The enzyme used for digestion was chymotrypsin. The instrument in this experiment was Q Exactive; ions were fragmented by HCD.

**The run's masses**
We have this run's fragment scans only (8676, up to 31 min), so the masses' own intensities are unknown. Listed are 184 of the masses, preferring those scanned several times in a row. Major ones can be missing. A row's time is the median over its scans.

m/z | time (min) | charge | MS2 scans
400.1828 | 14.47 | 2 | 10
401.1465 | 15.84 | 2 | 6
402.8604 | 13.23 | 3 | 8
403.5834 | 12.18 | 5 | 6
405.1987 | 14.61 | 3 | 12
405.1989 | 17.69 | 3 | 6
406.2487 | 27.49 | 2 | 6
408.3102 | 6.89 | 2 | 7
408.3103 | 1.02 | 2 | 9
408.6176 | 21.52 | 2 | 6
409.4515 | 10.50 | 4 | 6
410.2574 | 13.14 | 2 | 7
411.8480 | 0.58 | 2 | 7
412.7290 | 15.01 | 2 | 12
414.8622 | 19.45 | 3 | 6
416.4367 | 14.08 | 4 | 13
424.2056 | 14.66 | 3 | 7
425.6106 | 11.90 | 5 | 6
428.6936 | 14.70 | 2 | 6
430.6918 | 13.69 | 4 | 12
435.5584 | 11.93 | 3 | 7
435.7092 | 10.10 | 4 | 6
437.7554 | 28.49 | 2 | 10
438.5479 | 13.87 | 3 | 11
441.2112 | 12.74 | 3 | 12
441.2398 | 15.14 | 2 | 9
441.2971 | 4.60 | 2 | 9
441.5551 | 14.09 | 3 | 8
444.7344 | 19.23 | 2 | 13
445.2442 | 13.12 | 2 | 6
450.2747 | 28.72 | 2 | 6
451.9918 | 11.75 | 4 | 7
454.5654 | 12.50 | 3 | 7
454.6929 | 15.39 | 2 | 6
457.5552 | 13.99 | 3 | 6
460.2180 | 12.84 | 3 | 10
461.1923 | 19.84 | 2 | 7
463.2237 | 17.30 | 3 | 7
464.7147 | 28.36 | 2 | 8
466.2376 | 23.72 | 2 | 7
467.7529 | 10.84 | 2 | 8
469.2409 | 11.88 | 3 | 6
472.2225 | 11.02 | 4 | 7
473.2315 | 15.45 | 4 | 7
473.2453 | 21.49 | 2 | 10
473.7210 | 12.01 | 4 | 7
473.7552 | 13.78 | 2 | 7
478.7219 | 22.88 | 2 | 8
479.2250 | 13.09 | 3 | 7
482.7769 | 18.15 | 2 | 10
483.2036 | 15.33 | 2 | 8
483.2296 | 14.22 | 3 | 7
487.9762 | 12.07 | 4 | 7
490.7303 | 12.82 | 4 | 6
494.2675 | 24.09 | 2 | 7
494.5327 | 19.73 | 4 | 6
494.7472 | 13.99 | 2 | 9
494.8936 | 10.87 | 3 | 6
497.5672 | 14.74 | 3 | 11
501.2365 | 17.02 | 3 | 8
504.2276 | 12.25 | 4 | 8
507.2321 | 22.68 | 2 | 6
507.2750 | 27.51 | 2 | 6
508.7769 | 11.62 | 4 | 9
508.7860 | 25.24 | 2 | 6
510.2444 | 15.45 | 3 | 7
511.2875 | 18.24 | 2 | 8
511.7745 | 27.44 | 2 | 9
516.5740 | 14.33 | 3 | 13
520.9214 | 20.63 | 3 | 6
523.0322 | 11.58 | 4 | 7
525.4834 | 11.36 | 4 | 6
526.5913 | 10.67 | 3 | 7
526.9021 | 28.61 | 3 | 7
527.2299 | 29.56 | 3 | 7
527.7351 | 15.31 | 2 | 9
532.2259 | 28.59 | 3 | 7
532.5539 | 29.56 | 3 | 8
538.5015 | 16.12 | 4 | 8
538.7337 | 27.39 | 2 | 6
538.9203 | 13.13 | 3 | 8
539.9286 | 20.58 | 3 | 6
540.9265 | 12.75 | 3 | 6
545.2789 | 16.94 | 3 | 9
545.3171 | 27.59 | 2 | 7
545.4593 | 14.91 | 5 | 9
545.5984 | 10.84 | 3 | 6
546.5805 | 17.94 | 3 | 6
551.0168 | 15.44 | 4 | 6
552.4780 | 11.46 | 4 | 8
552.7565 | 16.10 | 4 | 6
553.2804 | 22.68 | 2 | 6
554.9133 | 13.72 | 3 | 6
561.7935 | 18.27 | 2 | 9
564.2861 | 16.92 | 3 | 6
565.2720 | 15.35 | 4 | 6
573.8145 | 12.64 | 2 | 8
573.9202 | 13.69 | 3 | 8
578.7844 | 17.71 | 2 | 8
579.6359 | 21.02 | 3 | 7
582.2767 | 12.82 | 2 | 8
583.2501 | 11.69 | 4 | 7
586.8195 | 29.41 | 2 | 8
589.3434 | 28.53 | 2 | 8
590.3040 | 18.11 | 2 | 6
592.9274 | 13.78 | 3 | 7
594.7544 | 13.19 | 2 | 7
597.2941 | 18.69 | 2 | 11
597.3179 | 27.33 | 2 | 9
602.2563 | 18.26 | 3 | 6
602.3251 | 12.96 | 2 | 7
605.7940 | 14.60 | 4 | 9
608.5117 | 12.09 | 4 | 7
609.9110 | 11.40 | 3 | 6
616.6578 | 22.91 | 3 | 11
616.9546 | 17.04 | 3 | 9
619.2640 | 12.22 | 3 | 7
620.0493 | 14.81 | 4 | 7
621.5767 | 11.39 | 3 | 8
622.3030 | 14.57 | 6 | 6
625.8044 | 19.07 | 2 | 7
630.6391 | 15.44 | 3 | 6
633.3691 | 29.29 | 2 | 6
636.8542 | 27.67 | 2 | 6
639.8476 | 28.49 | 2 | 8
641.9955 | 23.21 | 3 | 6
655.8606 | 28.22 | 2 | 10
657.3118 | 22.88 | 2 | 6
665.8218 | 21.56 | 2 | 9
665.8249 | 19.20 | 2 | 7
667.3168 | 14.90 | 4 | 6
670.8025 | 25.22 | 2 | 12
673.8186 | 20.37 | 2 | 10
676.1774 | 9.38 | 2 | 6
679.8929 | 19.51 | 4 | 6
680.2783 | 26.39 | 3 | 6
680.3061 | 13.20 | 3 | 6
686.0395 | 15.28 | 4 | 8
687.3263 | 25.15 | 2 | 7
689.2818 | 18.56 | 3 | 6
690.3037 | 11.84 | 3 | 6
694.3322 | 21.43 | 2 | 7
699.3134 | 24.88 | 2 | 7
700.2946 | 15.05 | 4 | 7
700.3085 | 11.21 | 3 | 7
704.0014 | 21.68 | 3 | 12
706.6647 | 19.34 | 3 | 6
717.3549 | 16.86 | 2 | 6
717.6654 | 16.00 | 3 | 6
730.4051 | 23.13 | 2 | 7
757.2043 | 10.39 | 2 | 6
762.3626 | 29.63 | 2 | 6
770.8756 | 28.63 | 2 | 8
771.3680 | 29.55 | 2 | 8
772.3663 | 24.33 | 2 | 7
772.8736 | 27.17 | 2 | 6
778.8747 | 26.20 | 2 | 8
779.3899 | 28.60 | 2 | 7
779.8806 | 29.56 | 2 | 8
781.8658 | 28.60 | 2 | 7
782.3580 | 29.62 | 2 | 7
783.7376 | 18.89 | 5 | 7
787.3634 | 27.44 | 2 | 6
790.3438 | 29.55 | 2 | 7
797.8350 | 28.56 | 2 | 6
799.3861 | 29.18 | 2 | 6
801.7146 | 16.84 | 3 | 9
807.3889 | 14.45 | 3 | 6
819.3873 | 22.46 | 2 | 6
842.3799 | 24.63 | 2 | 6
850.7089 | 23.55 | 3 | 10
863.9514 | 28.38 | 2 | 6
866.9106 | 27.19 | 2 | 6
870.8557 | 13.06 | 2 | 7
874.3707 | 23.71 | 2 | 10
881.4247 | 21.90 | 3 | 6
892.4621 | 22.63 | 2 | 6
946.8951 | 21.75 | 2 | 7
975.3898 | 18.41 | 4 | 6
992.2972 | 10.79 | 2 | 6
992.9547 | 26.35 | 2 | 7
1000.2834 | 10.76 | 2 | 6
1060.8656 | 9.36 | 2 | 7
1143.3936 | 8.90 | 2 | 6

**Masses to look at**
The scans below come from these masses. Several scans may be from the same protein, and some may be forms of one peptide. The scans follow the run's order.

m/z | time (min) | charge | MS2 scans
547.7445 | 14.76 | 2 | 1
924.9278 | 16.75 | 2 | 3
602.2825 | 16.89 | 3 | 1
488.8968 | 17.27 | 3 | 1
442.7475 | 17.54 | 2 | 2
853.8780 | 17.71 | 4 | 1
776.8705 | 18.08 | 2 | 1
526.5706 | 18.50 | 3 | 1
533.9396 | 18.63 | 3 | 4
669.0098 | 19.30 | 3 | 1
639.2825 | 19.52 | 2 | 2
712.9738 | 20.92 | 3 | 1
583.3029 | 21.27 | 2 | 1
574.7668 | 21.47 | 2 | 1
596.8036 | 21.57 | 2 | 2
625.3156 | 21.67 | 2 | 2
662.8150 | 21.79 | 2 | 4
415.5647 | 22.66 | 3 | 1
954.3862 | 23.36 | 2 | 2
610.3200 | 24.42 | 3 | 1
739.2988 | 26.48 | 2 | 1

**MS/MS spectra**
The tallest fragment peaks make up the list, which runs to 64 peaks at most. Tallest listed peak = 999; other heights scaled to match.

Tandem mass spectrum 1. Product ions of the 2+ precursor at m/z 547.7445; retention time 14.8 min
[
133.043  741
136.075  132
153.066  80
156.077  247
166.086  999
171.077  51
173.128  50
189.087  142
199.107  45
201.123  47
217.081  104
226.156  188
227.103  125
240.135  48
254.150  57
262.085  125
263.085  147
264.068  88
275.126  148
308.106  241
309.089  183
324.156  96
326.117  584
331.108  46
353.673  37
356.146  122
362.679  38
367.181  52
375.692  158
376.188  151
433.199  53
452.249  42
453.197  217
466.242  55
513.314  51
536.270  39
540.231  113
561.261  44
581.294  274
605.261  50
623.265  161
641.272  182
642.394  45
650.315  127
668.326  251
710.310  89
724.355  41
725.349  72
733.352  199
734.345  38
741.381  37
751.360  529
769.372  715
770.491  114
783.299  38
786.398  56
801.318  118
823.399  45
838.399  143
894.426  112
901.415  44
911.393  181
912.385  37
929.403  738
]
Putative peptide: KPPEESTC(cam)F - 99%
Source protein: ADAMTS-like protein 2 (Adamtsl2, Q7TSK7)
What each peak is: {"166.086": "y1", "133.043": "C(cam) immonium", "929.403": "b8", "769.372": "b7", "326.117": "y2", "751.360": "b7-H2O", "581.294": "b5", "668.326": "b6", "308.106": "y2-H2O", "453.197": "int. PPEE", "226.156": "b2", "911.393": "b8-H2O", "376.188": "b7-H2O++", "189.087": "int. ST", "650.315": "b6-H2O", "227.103": "int. PE", "262.085": "int. TC(cam)", "356.146": "int. PEE", "540.231": "int. PPEES", "217.081": "int. ES", "324.156": "int. PPE", "171.077": "int. ST-H2O", "199.107": "int. PE-CO", "452.249": "b4", "912.385": "b8-NH3", "741.381": "a7"}

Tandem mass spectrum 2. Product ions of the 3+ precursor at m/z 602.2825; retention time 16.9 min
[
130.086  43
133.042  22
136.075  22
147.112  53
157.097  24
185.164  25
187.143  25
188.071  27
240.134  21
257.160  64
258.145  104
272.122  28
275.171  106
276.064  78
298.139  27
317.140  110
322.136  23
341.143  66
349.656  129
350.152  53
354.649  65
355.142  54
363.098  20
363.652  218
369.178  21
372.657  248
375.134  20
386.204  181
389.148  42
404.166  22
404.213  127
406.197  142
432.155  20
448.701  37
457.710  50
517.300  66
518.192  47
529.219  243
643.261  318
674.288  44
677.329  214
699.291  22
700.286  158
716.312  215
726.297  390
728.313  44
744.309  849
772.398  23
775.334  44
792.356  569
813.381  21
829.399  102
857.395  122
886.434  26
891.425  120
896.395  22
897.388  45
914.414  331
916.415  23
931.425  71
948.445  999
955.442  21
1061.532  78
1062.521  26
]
Putative peptide: RC(cam)PDNTLGVDC(cam)IEQK - 99%
What each peak is: {"948.445": "y8", "744.309": "b6", "792.356": "y6", "726.297": "b6-H2O", "914.414": "b8", "643.261": "b5", "372.657": "b6++", "529.219": "b4", "363.652": "b6-H2O++", "716.312": "a6", "677.329": "y5", "386.204": "y3-H2O", "404.213": "y3", "857.395": "b7", "891.425": "y7", "317.140": "b2", "275.171": "y2", "258.145": "y2-NH3", "829.399": "a7", "276.064": "int. DC(cam)", "1061.532": "y9", "931.425": "y8-NH3", "517.300": "y4", "257.160": "y2-H2O", "147.112": "y1", "457.710": "b8++", "518.192": "int. DC(cam)IE", "897.388": "b8-NH3", "775.334": "y6-NH3", "130.086": "y1-NH3", "389.148": "int. DC(cam)I", "448.701": "b8-H2O++", "272.122": "int. GVD", "157.097": "int. GV", "322.136": "b5++", "133.042": "C(cam) immonium", "896.395": "b8-H2O", "432.155": "int. GVDC(cam)", "375.134": "int. VDC(cam)"}

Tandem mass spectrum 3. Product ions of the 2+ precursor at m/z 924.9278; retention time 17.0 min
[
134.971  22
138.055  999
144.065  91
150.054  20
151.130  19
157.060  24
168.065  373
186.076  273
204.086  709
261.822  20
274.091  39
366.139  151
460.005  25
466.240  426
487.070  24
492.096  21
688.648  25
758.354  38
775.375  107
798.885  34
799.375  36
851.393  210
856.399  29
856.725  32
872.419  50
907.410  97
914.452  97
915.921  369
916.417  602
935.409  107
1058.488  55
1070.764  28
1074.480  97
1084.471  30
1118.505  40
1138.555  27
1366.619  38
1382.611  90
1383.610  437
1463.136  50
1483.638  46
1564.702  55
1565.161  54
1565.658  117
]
Putative peptide: QLC(cam)RVQEC(cam)PPDGRSF - 90%
Source protein: ADAMTS-like protein 2 (Adamtsl2, Q7TSK7)
What each peak is: {"916.417": "parent-NH3++", "1383.610": "b11", "466.240": "y4", "915.921": "parent-H2O++", "935.409": "y8", "775.375": "y7", "914.452": "b7", "1074.480": "b8", "758.354": "y7-NH3", "798.885": "b13++"}

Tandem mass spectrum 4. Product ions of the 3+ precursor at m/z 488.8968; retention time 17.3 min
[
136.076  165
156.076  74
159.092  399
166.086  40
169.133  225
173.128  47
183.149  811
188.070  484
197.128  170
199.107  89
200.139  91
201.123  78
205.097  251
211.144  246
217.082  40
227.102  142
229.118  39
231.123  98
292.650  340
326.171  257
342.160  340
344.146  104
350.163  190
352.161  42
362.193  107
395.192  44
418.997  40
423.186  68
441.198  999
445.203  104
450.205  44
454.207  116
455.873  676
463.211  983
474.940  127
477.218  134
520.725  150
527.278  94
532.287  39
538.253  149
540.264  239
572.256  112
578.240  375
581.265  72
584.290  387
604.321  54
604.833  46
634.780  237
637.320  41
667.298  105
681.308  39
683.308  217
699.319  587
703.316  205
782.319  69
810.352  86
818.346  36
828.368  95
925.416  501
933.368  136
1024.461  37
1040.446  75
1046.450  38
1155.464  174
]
Putative peptide: VPIDDPEDGGKHW - 99%
What each peak is: {"441.198": "int. PIDD", "463.211": "y8++", "183.149": "int. PI-CO", "455.873": "y12+++", "699.319": "y6", "925.416": "y8", "159.092": "W immonium", "584.290": "y5", "578.240": "y10++", "292.650": "y5++", "342.160": "y2", "326.171": "int. PID", "205.097": "y1", "211.144": "int. PI", "540.264": "b5", "634.780": "y11++", "169.133": "a2", "683.308": "y12++", "350.163": "y6++", "1155.464": "y10", "197.128": "b2", "520.725": "y9++", "538.253": "int. PIDDP", "227.102": "int. PE", "454.207": "y8-H2O++", "344.146": "int. IDD", "828.368": "y7", "527.278": "y4", "199.107": "int. PE-CO", "810.352": "y7-H2O", "201.123": "int. ID-CO", "1040.446": "y9", "637.320": "b6", "229.118": "int. ID", "681.308": "y6-H2O"}

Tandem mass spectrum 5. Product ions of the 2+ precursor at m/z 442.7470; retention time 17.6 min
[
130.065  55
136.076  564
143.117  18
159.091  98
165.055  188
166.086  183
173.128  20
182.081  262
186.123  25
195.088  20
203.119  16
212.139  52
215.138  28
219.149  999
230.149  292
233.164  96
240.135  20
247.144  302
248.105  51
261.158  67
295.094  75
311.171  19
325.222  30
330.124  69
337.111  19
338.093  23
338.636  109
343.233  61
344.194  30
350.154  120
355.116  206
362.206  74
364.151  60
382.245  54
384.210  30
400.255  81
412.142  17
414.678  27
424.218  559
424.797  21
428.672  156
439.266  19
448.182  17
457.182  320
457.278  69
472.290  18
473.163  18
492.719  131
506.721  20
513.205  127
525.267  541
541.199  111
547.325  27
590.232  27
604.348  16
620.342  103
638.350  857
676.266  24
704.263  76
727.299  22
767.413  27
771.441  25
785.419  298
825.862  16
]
Putative peptide: VFLTKGGY - 99%
What each peak is: {"219.149": "a2", "638.350": "y6", "136.076": "Y immonium", "424.218": "y4", "525.267": "y5", "247.144": "b2", "785.419": "y7", "230.149": "int. TK", "182.081": "y1", "620.342": "y6-H2O", "233.164": "int. FL-CO", "400.255": "int. LTKG", "362.206": "int. FLT", "261.158": "int. FL", "343.233": "int. LTK", "212.139": "int. TK-H2O", "344.194": "int. TKGG", "384.210": "y7-H2O++", "325.222": "int. LTK-H2O", "215.138": "int. LT", "767.413": "y7-H2O", "186.123": "int. KG"}

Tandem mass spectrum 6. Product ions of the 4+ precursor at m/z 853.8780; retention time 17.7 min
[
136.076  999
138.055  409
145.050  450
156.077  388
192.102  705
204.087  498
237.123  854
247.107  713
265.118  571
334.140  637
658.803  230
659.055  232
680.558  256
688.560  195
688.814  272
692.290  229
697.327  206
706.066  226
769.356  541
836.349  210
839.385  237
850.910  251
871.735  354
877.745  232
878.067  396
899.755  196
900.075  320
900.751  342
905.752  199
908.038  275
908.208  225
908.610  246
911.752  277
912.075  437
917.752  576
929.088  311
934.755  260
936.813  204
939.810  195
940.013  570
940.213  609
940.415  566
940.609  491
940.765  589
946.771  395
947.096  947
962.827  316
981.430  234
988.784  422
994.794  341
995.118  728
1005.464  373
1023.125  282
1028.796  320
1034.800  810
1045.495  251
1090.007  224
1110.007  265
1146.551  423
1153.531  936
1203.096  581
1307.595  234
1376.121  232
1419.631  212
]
Putative peptide: RGTYKC(cam)IC(cam)NSGYEVDSTGKN(deam)C(cam)VDINEC(cam)VL - 25%; else RGTYKC(cam)IC(cam)NSGYEVDSTGKNC(cam)VDIN(deam)EC(cam)VL - 25%; else RGTYKC(cam)IC(cam)N(deam)SGYEVDSTGKNC(cam)VDINEC(cam)VL - 10%; else something else - 40%
What each peak is, taking the likeliest candidate: {"136.076": "Y immonium", "1153.531": "b9"}

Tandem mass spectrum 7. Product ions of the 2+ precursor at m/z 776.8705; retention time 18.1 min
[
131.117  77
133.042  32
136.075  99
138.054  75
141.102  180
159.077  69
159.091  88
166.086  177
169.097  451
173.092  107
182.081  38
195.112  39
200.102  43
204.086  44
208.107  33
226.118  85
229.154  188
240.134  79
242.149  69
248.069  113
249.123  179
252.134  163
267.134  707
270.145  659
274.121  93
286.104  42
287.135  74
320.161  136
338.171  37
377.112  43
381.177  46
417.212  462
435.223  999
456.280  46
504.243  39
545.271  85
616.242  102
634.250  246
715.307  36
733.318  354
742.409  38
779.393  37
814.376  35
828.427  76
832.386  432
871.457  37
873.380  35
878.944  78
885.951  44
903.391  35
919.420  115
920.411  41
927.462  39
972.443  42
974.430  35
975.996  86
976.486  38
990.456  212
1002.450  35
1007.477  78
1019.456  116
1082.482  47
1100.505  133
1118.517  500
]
Putative peptide: SC(cam)EKEVVSAQPATF - 99%
What each peak is: {"435.223": "y4", "267.134": "y2", "270.145": "int. PAT", "1118.517": "b10", "417.212": "y4-H2O", "169.097": "int. PA", "832.386": "b7", "733.318": "b6", "634.250": "b5", "990.456": "b9", "141.102": "int. PA-CO", "249.123": "y2-H2O", "166.086": "y1", "252.134": "int. PAT-H2O", "320.161": "y3-H2O", "1100.505": "b10-H2O", "919.420": "b8", "248.069": "b2", "173.092": "int. AT", "616.242": "b5-H2O", "545.271": "y5-H2O", "226.118": "int. QP", "287.135": "int. SAQ", "159.077": "int. SA", "456.280": "int. KEVV", "377.112": "b3", "200.102": "int. AQ", "972.443": "b9-H2O", "338.171": "y3", "715.307": "b6-H2O", "814.376": "b7-H2O", "133.042": "C(cam) immonium"}

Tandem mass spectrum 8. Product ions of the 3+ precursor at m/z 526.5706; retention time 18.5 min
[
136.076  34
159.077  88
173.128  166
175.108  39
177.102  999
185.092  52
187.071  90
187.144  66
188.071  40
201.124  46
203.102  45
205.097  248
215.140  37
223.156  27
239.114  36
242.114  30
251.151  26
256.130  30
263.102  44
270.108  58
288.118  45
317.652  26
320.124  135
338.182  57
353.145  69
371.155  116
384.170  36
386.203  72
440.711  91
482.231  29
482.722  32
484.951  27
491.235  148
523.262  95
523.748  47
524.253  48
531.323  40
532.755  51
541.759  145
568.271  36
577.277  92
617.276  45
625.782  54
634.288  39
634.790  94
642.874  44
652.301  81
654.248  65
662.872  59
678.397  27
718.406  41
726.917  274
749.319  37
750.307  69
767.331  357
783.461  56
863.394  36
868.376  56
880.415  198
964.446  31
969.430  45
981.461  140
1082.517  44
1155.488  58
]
Putative peptide: unassigned

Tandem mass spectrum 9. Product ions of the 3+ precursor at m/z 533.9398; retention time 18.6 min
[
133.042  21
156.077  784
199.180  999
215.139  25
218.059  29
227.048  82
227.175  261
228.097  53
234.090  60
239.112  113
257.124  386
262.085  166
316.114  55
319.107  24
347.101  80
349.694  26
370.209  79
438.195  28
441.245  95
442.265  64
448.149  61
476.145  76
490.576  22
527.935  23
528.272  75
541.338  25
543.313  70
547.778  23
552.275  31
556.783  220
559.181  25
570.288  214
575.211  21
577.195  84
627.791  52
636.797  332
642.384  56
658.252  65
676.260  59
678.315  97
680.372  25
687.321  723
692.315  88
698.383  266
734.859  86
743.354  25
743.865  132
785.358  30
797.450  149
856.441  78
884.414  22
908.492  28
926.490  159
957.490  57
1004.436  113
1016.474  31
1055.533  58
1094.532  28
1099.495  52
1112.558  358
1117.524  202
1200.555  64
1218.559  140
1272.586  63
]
Putative peptide: LLTC(cam)GEEVKEAITH - 99%
What each peak is: {"199.180": "a2", "156.077": "y1", "687.321": "y12++", "257.124": "y2", "1112.558": "y10", "636.797": "y11++", "698.383": "y6", "227.175": "b2", "556.783": "y10++", "570.288": "y5", "262.085": "int. TC(cam)", "926.490": "y8", "797.450": "y7", "743.865": "y13++", "239.112": "y2-H2O", "678.315": "y12-H2O++", "441.245": "y4", "734.859": "y13-H2O++", "347.101": "int. C(cam)GE", "370.209": "y3", "476.145": "int. C(cam)GEE", "528.272": "y9++", "442.265": "int. KEAI", "1272.586": "y11", "448.149": "int. TC(cam)GE", "234.090": "int. TC(cam)-CO", "1055.533": "y9", "316.114": "int. GEE", "627.791": "y11-H2O++", "552.275": "y5-H2O", "218.059": "int. C(cam)G", "349.694": "y6++", "680.372": "y6-H2O", "215.139": "int. LT", "319.107": "int. TC(cam)G", "547.778": "y10-H2O++", "527.935": "parent-H2O+++", "884.414": "b8-H2O", "133.042": "C(cam) immonium"}

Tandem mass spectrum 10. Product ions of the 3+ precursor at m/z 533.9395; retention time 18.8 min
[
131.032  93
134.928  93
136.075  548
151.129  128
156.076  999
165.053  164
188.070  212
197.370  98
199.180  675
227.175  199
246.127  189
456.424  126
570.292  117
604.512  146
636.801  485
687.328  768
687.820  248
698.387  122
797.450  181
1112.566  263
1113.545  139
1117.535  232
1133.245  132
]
The same precursor as scan 9 and at about the same time. The peaks in common include scan 9's b2, y1, y5, y6, y7, y10, y11++ and y12++.
Putative peptide: LLTC(cam)GEEVKEAITH - 99%
What each peak is: {"156.076": "y1", "687.328": "y12++", "199.180": "a2", "636.801": "y11++", "1112.566": "y10", "227.175": "b2", "797.450": "y7", "698.387": "y6", "570.292": "y5"}

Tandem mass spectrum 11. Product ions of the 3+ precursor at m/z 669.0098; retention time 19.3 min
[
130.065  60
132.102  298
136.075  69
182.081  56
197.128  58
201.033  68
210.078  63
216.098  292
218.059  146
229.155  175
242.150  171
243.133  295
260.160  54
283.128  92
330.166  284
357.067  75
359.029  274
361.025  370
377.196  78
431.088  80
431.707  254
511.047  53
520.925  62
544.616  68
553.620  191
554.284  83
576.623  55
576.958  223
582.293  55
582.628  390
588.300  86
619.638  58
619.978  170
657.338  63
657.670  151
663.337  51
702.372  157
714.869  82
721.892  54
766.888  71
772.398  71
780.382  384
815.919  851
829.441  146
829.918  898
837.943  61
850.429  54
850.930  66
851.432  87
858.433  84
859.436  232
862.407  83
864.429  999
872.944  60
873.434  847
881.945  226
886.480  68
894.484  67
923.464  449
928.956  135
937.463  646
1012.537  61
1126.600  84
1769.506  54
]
Putative peptide: GC(cam)ISRKC(cam)PAIREMVSQL - 99%
What each peak is: {"864.429": "b15-H2O++", "829.918": "b14++", "873.434": "b15++", "937.463": "b16++", "780.382": "b13++", "132.102": "y1", "243.133": "y2-NH3", "216.098": "int. SQ", "330.166": "y3-NH3", "431.707": "b7++", "242.150": "y2-H2O", "702.372": "b6", "218.059": "b2", "928.956": "b16-NH3++", "1126.600": "y10-NH3", "862.407": "b7", "714.869": "b12++", "894.484": "y15++", "837.943": "y14++", "260.160": "y2", "663.337": "parent-NH3+++"}

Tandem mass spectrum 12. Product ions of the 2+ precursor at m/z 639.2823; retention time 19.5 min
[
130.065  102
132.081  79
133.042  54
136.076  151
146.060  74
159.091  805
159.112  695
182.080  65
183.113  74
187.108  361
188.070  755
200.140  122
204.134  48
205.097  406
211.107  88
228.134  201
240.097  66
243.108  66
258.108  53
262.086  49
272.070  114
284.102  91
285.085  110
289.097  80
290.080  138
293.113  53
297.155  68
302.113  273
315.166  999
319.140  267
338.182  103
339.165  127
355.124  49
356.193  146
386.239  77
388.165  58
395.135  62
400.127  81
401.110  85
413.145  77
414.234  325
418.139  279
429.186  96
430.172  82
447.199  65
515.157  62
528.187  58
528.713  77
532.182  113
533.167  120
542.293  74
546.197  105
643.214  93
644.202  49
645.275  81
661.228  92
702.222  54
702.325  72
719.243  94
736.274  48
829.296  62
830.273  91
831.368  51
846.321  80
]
Putative peptide: SVQVQC(cam)EQNW - 99%
What each peak is: {"315.166": "b3", "159.091": "W immonium", "159.112": "a2", "205.097": "y1", "187.108": "b2", "414.234": "b4", "418.139": "int. QC(cam)E", "302.113": "y2-NH3", "319.140": "y2", "228.134": "int. VQ", "356.193": "int. QVQ", "290.080": "int. C(cam)E", "200.140": "int. VQ-CO", "272.070": "int. C(cam)E-H2O", "532.182": "int. C(cam)EQN", "546.197": "int. QC(cam)EQ", "429.186": "y3-H2O", "719.243": "y5-NH3", "430.172": "y3-NH3", "400.127": "int. QC(cam)E-H2O", "289.097": "int. QC(cam)", "846.321": "y6-H2O", "386.239": "a4", "542.293": "b5", "702.325": "b6", "297.155": "b3-H2O", "243.108": "int. QN", "240.097": "int. EQ-H2O", "447.199": "y3", "388.165": "int. VQC(cam)", "133.042": "C(cam) immonium", "258.108": "int. EQ", "831.368": "b7", "262.086": "int. C(cam)E-CO", "736.274": "y5"}

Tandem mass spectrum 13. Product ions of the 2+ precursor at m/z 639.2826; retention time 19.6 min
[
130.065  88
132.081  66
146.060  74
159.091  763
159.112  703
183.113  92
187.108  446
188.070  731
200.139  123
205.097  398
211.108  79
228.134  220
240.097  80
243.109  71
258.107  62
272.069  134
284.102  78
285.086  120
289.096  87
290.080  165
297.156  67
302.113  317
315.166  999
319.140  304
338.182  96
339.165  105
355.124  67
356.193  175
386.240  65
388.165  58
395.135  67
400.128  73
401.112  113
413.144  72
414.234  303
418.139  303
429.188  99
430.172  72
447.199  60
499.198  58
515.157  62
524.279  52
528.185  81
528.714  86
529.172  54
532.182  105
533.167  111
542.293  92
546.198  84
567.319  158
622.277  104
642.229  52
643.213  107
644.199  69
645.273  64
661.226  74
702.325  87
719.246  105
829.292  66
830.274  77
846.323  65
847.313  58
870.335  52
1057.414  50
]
The same precursor as scan 12 and at about the same time. Recurring here: scan 12's b2, b3, b4, b5, b6, y1, y2 and y3.
Putative peptide: SVQVQC(cam)EQNW - 99%
What each peak is: {"315.166": "b3", "159.091": "W immonium", "159.112": "a2", "187.108": "b2", "205.097": "y1", "302.113": "y2-NH3", "319.140": "y2", "414.234": "b4", "418.139": "int. QC(cam)E", "228.134": "int. VQ", "356.193": "int. QVQ", "290.080": "int. C(cam)E", "272.069": "int. C(cam)E-H2O", "200.139": "int. VQ-CO", "532.182": "int. C(cam)EQN", "719.246": "y5-NH3", "429.188": "y3-H2O", "542.293": "b5", "289.096": "int. QC(cam)", "702.325": "b6", "546.198": "int. QC(cam)EQ", "240.097": "int. EQ-H2O", "400.128": "int. QC(cam)E-H2O", "430.172": "y3-NH3", "243.109": "int. QN", "297.156": "b3-H2O", "386.240": "a4", "846.323": "y6-H2O", "258.107": "int. EQ", "447.199": "y3", "388.165": "int. VQC(cam)", "524.279": "b5-H2O"}

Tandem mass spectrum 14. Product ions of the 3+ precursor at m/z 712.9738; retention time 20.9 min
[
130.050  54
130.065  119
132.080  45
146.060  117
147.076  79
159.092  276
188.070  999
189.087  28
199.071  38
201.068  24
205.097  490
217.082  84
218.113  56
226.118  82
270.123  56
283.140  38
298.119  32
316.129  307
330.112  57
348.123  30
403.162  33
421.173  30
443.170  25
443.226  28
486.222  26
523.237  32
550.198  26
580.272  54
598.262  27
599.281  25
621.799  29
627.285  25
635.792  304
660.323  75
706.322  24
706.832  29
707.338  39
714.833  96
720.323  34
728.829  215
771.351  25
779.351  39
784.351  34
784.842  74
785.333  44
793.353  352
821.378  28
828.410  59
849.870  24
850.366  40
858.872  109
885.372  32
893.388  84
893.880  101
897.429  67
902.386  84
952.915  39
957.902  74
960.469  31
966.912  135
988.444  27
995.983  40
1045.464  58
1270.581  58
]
Putative peptide: KTC(cam)RNPAC(cam)GPQWEMSEW - 99%
Source protein: ADAMTS-like protein 2 (Adamtsl2, Q7TSK7)
What each peak is: {"205.097": "y1", "793.353": "b13++", "316.129": "y2-H2O", "635.792": "b11++", "159.092": "W immonium", "728.829": "b12++", "966.912": "b16++", "858.872": "b14++", "893.880": "b15-NH3++", "893.388": "b15-H2O++", "217.082": "int. SE", "902.386": "b15++", "226.118": "int. PQ", "660.323": "b5", "784.842": "b13-NH3++", "957.902": "b16-H2O++", "828.410": "b7", "1045.464": "b9", "1270.581": "b11", "330.112": "int. EMS-H2O", "850.366": "b14-NH3++", "199.071": "int. SE-H2O", "283.140": "int. NPA", "720.323": "b12-NH3++", "784.351": "b13-H2O++", "403.162": "y3-H2O", "523.237": "b9++", "348.123": "int. EMS", "421.173": "y3", "189.087": "int. SE-CO", "988.444": "b8", "627.285": "b11-NH3++", "443.170": "int. NPAC(cam)", "849.870": "b14-H2O++"}

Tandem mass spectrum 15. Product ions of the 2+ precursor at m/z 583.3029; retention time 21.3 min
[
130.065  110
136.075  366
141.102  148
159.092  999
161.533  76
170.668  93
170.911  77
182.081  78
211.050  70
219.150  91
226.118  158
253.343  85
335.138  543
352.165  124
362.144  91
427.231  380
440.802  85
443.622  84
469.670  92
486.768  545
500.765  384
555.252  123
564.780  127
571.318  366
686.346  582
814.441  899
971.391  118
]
Putative peptide: DRTVVDKWF - 99%
What each peak is: {"159.092": "W immonium", "814.441": "b7", "686.346": "b6", "500.765": "b8++", "571.318": "b5", "352.165": "y2"}

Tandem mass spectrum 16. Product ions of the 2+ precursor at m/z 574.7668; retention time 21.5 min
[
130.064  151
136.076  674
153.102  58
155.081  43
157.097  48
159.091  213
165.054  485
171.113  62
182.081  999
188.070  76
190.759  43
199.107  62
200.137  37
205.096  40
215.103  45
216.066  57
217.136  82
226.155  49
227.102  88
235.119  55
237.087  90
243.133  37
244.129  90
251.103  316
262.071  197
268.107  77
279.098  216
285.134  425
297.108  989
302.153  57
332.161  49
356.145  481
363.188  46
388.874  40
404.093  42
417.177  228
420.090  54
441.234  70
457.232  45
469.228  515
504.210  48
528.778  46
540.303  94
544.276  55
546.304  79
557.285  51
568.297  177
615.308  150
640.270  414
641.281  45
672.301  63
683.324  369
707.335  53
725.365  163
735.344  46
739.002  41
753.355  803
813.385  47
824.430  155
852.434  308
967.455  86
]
Putative peptide: FHPEELVDY - 99%
What each peak is: {"182.081": "y1", "297.108": "y2", "753.355": "b6", "136.076": "Y immonium", "469.228": "int. PEEL", "356.145": "int. PEE", "285.134": "b2", "640.270": "b5", "683.324": "int. PEELVD", "279.098": "y2-H2O", "568.297": "int. PEELV", "725.365": "a6", "227.102": "int. PE", "967.455": "b8", "199.107": "int. PE-CO", "235.119": "int. HP", "735.344": "b6-H2O", "215.103": "int. VD", "457.232": "int. ELVD", "243.133": "int. EL"}

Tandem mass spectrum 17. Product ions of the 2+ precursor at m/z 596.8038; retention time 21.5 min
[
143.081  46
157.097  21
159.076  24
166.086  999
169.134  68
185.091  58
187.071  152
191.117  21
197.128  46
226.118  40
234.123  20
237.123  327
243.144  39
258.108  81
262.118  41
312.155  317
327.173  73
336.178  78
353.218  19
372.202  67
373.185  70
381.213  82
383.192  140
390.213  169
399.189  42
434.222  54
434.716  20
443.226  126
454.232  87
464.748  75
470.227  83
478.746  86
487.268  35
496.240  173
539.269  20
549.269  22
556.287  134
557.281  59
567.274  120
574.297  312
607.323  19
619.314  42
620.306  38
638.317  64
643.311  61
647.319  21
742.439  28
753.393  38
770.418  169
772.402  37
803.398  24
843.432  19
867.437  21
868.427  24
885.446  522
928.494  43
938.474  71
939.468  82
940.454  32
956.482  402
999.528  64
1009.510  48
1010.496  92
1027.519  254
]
Putative peptide: KNFPSPVDAAF - 99%
What each peak is: {"166.086": "y1", "885.446": "b8", "956.482": "b9", "237.123": "y2", "312.155": "int. PVD", "574.297": "b5", "1027.519": "b10", "496.240": "int. PSPVD", "390.213": "b3", "770.418": "b7", "187.071": "int. DA", "383.192": "int. PVDA", "556.287": "b5-H2O", "443.226": "b8++", "567.274": "int. PSPVDA", "1010.496": "b10-NH3", "454.232": "int. PVDAA", "478.746": "b9++", "470.227": "b9-NH3++", "381.213": "int. PSPV", "258.108": "int. DAA", "336.178": "b6++", "327.173": "b6-H2O++", "938.474": "b9-H2O", "373.185": "b3-NH3", "169.134": "int. PV-CO", "372.202": "b3-H2O", "999.528": "a10", "185.091": "int. PS", "434.222": "b8-H2O++", "1009.510": "b10-H2O", "197.128": "int. PV", "143.081": "int. AA", "399.189": "int. SPVD", "619.314": "y6", "262.118": "int. NF", "226.118": "b2-NH3", "243.144": "b2", "753.393": "b7-NH3", "487.268": "b4", "159.076": "int. DA-CO", "803.398": "y8", "868.427": "b8-NH3", "867.437": "b8-H2O", "157.097": "int. PS-CO", "434.716": "b8-NH3++", "234.123": "int. NF-CO"}

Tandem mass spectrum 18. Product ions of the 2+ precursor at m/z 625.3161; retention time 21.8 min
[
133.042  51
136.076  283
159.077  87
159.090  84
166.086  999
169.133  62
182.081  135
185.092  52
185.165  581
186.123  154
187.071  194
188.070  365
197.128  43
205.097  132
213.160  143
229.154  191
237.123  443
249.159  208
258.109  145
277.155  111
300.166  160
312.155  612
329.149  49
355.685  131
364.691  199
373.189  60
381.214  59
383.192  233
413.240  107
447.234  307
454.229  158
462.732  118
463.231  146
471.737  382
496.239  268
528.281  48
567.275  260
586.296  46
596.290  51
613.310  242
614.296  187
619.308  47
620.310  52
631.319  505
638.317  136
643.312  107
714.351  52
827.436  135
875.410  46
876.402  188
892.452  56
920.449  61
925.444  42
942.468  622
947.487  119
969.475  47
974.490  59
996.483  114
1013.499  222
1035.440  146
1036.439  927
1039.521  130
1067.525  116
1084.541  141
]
Against scan 17, this peptide measures about 57.02 Da heavier. Recurring here: scan 17's y1, y2 and y6. Shifted by that mass, divided by the ion's charge: that scan's b2 to 300.166, b3 to 447.234, b5 to 631.319, b6++ to 364.691, b7 to 827.436.
Putative peptide: K(cam)NFPSPVDAAF - 55%; else (cam)-KNFPSPVDAAF - 30%
What each peak is, taking the likeliest candidate: {"166.086": "y1", "942.468": "b8", "312.155": "int. PVD", "631.319": "b5", "237.123": "y2", "471.737": "b8++", "447.234": "b3", "496.239": "int. PSPVD", "567.275": "int. PSPVDA", "613.310": "b5-H2O", "383.192": "int. PVDA", "1013.499": "b9", "364.691": "b6++", "187.071": "int. DA", "614.296": "b5-NH3", "300.166": "b2", "454.229": "int. PVDAA", "258.109": "int. DAA", "1084.541": "b10", "827.436": "b7", "355.685": "b6-H2O++", "462.732": "b8-H2O++", "996.483": "b9-NH3", "159.077": "int. DA-CO", "169.133": "int. PV-CO", "381.214": "int. PSPV", "185.092": "int. PS", "619.308": "y6", "197.128": "int. PV", "925.444": "b8-NH3"}

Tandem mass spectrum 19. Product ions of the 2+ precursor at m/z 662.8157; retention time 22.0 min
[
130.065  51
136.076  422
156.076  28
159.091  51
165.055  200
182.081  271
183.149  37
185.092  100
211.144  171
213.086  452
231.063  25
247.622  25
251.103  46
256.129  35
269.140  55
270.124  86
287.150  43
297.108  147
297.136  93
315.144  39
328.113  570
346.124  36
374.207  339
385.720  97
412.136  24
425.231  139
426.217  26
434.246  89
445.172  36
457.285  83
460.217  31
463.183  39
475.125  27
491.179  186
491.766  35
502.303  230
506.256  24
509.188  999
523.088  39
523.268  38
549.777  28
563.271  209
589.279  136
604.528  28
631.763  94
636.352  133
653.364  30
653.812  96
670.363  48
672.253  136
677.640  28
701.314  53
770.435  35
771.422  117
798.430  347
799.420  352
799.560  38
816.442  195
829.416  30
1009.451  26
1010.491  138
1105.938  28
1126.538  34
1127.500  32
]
Putative peptide: QWKPLYPDDY - 99%
Source protein: ADAMTS-like protein 2 (Adamtsl2, Q7TSK7)
What each peak is: {"509.188": "y4", "328.113": "int. PDD", "213.086": "int. PD", "136.076": "Y immonium", "799.420": "b6-NH3", "798.430": "b6-H2O", "374.207": "int. PLY", "182.081": "y1", "502.303": "int. KPLY", "563.271": "b9-H2O++", "816.442": "b6", "491.179": "y4-H2O", "211.144": "int. PL", "297.108": "y2", "425.231": "b3-H2O", "1010.491": "y8", "672.253": "y5", "636.352": "b5-NH3", "185.092": "int. PD-CO", "653.812": "parent-H2O++", "297.136": "b2-H2O", "701.314": "int. PLYPDD", "159.091": "W immonium", "287.150": "a2", "315.144": "b2", "523.268": "b4-NH3", "183.149": "int. PL-CO", "426.217": "b3-NH3", "231.063": "int. DD", "412.136": "y3", "506.256": "b8-NH3++"}

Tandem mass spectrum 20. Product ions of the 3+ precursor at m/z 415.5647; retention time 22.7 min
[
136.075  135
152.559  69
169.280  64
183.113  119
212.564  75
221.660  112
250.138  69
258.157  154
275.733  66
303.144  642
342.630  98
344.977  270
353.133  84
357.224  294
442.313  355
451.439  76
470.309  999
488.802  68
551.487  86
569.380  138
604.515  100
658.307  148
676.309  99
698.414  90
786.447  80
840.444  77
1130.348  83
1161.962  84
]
Putative peptide: TRVIVEMIHF - 99%
What each peak is: {"470.309": "b4", "303.144": "y2", "442.313": "a4", "357.224": "b3", "258.157": "b2", "658.307": "y5-H2O", "569.380": "b5", "676.309": "y5", "698.414": "b6"}

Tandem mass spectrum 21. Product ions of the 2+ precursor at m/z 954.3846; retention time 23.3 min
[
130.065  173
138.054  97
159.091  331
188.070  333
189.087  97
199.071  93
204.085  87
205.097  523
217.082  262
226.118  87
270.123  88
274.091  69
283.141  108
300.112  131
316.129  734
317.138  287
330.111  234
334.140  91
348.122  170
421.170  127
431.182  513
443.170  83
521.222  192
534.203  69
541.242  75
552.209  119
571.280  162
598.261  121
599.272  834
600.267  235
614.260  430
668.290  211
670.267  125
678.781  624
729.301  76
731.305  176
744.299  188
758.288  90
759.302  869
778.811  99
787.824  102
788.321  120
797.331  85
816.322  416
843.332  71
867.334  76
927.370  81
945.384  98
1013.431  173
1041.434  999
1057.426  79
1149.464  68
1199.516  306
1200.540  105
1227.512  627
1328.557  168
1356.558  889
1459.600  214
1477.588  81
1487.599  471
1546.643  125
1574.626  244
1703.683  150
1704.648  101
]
Against scan 14, the neutral mass is about 229.14 Da lighter. The peaks in common include that scan's y1 and y3. Moved by the same mass: that scan's b5 to 431.182 (b3 here), b7 to 599.272 (b5 here), b8 to 759.302 (b6 here), b9 to 816.322 (b7 here), b11 to 1041.434 (b9 here).
Putative peptide: C(cam)RNPAC(cam)GPQWEMSEW - 99%
Source protein: ADAMTS-like protein 2 (Adamtsl2, Q7TSK7)
What each peak is: {"1041.434": "b9", "1356.558": "b11", "759.302": "b6", "599.272": "b5", "316.129": "y2-H2O", "1227.512": "b10", "678.781": "b11++", "205.097": "y1", "431.182": "b3", "1487.599": "b12", "614.260": "b10++", "816.322": "b7", "159.091": "W immonium", "1199.516": "a10", "317.138": "b2", "217.082": "int. SE", "1574.626": "b13", "330.111": "int. EMS-H2O", "1459.600": "a12", "521.222": "b9++", "744.299": "b12++", "731.305": "a6", "348.122": "int. EMS", "1328.557": "a11", "571.280": "a5", "1703.683": "b14", "300.112": "b2-NH3", "421.170": "y3", "1546.643": "a13", "670.267": "b11-NH3++", "788.321": "b13++ isotope", "552.209": "y4", "283.141": "int. NPA", "787.824": "b13++", "778.811": "b13-H2O++", "945.384": "parent-H2O++", "189.087": "int. SE-CO", "199.071": "int. SE-H2O", "334.140": "y2", "226.118": "int. PQ", "443.170": "int. NPAC(cam)", "1477.588": "y12", "867.334": "y6", "541.242": "int. PQWE", "843.332": "b14-H2O++", "534.203": "y4-H2O", "1149.464": "y9"}

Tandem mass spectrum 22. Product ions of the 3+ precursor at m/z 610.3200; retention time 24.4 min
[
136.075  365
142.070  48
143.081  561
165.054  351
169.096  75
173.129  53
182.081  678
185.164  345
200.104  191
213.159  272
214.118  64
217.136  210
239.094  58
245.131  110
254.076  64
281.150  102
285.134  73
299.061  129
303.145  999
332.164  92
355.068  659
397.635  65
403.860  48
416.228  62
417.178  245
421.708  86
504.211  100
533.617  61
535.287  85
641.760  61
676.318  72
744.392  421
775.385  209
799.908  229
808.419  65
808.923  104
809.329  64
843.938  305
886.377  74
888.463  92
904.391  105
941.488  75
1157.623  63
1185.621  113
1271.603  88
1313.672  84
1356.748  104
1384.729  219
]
Relative to scan 20, this peptide measures about 584.27 Da heavier. Shared peaks include that scan's y2 and y5. Moved by the same mass: scan 20's b3 to 941.488 (b9 here).
Putative peptide: AAAQENTRVIVEMIHF - 99%
What each peak is: {"303.145": "y2", "143.081": "b2", "744.392": "y12++", "843.938": "y14++", "799.908": "y13-NH3++", "775.385": "y6", "808.923": "y13++ isotope", "888.463": "y7", "421.708": "b8++", "941.488": "b9", "285.134": "y2-H2O", "676.318": "y5", "808.419": "y13++", "214.118": "b3", "416.228": "y3"}

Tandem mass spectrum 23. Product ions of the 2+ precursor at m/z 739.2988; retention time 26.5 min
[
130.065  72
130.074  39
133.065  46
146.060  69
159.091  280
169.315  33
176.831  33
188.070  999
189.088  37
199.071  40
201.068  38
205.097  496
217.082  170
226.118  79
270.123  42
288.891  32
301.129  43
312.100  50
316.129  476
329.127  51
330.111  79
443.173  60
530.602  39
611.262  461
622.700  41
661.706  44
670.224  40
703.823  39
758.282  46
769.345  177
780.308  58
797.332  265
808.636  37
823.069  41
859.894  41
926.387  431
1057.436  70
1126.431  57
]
Relative to scan 21, this peptide measures about 430.17 Da lighter. Shared peaks include scan 21's y1. Moved by the same mass: scan 21's b6 to 329.127 (b3 here), b9 to 611.262 (b6 here), b10 to 797.332 (b7 here), b11 to 926.387 (b8 here), b12 to 1057.436 (b9 here).
Putative peptide: PAC(cam)GPQWEMSEW - 99%
Source protein: ADAMTS-like protein 2 (Adamtsl2, Q7TSK7)
What each peak is: {"205.097": "y1", "316.129": "y2-H2O", "611.262": "b6", "926.387": "b8", "159.091": "W immonium", "797.332": "b7", "769.345": "a7", "217.082": "int. SE", "226.118": "int. PQ", "1057.436": "b9", "443.173": "int. C(cam)GPQ", "780.308": "b7-NH3", "1126.431": "b10-H2O", "329.127": "b3", "301.129": "a3", "199.071": "int. SE-H2O", "189.088": "int. SE-CO"}

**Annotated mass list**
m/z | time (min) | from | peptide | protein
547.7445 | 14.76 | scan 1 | KPPEESTC(cam)F | Adamtsl2
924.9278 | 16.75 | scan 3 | QLC(cam)RVQEC(cam)PPDGRSF | Adamtsl2
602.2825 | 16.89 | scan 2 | RC(cam)PDNTLGVDC(cam)IEQK | -
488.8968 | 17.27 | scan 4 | VPIDDPEDGGKHW | -
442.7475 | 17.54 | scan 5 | VFLTKGGY | -
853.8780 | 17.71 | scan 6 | RGTYKC(cam)IC(cam)NSGYEVDSTGKN(deam)C(cam)VDINEC(cam)VL (only a guess) | -
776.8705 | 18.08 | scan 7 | SC(cam)EKEVVSAQPATF | -
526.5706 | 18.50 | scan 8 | unknown | -
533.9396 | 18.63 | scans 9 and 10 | LLTC(cam)GEEVKEAITH | -
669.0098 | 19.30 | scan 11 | GC(cam)ISRKC(cam)PAIREMVSQL | -
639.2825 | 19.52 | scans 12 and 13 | SVQVQC(cam)EQNW | -
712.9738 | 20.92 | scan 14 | KTC(cam)RNPAC(cam)GPQWEMSEW | Adamtsl2
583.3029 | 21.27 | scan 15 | DRTVVDKWF | -
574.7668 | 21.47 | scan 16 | FHPEELVDY | -
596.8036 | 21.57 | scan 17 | KNFPSPVDAAF | -
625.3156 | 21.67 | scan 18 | K(cam)NFPSPVDAAF (site uncertain) | -
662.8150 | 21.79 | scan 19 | QWKPLYPDDY | Adamtsl2
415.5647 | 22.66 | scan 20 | TRVIVEMIHF | -
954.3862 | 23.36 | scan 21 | C(cam)RNPAC(cam)GPQWEMSEW | Adamtsl2
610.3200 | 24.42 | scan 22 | AAAQENTRVIVEMIHF | -
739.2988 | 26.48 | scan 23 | PAC(cam)GPQWEMSEW | Adamtsl2

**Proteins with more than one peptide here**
- Scans 1, 3, 14, 19, 21 and 23: 6 peptides of ADAMTS-like protein 2 (Adamtsl2, Q7TSK7). These scans cover residues 98-112, 131-140, 684-700 and 848-856 of its 957 residues.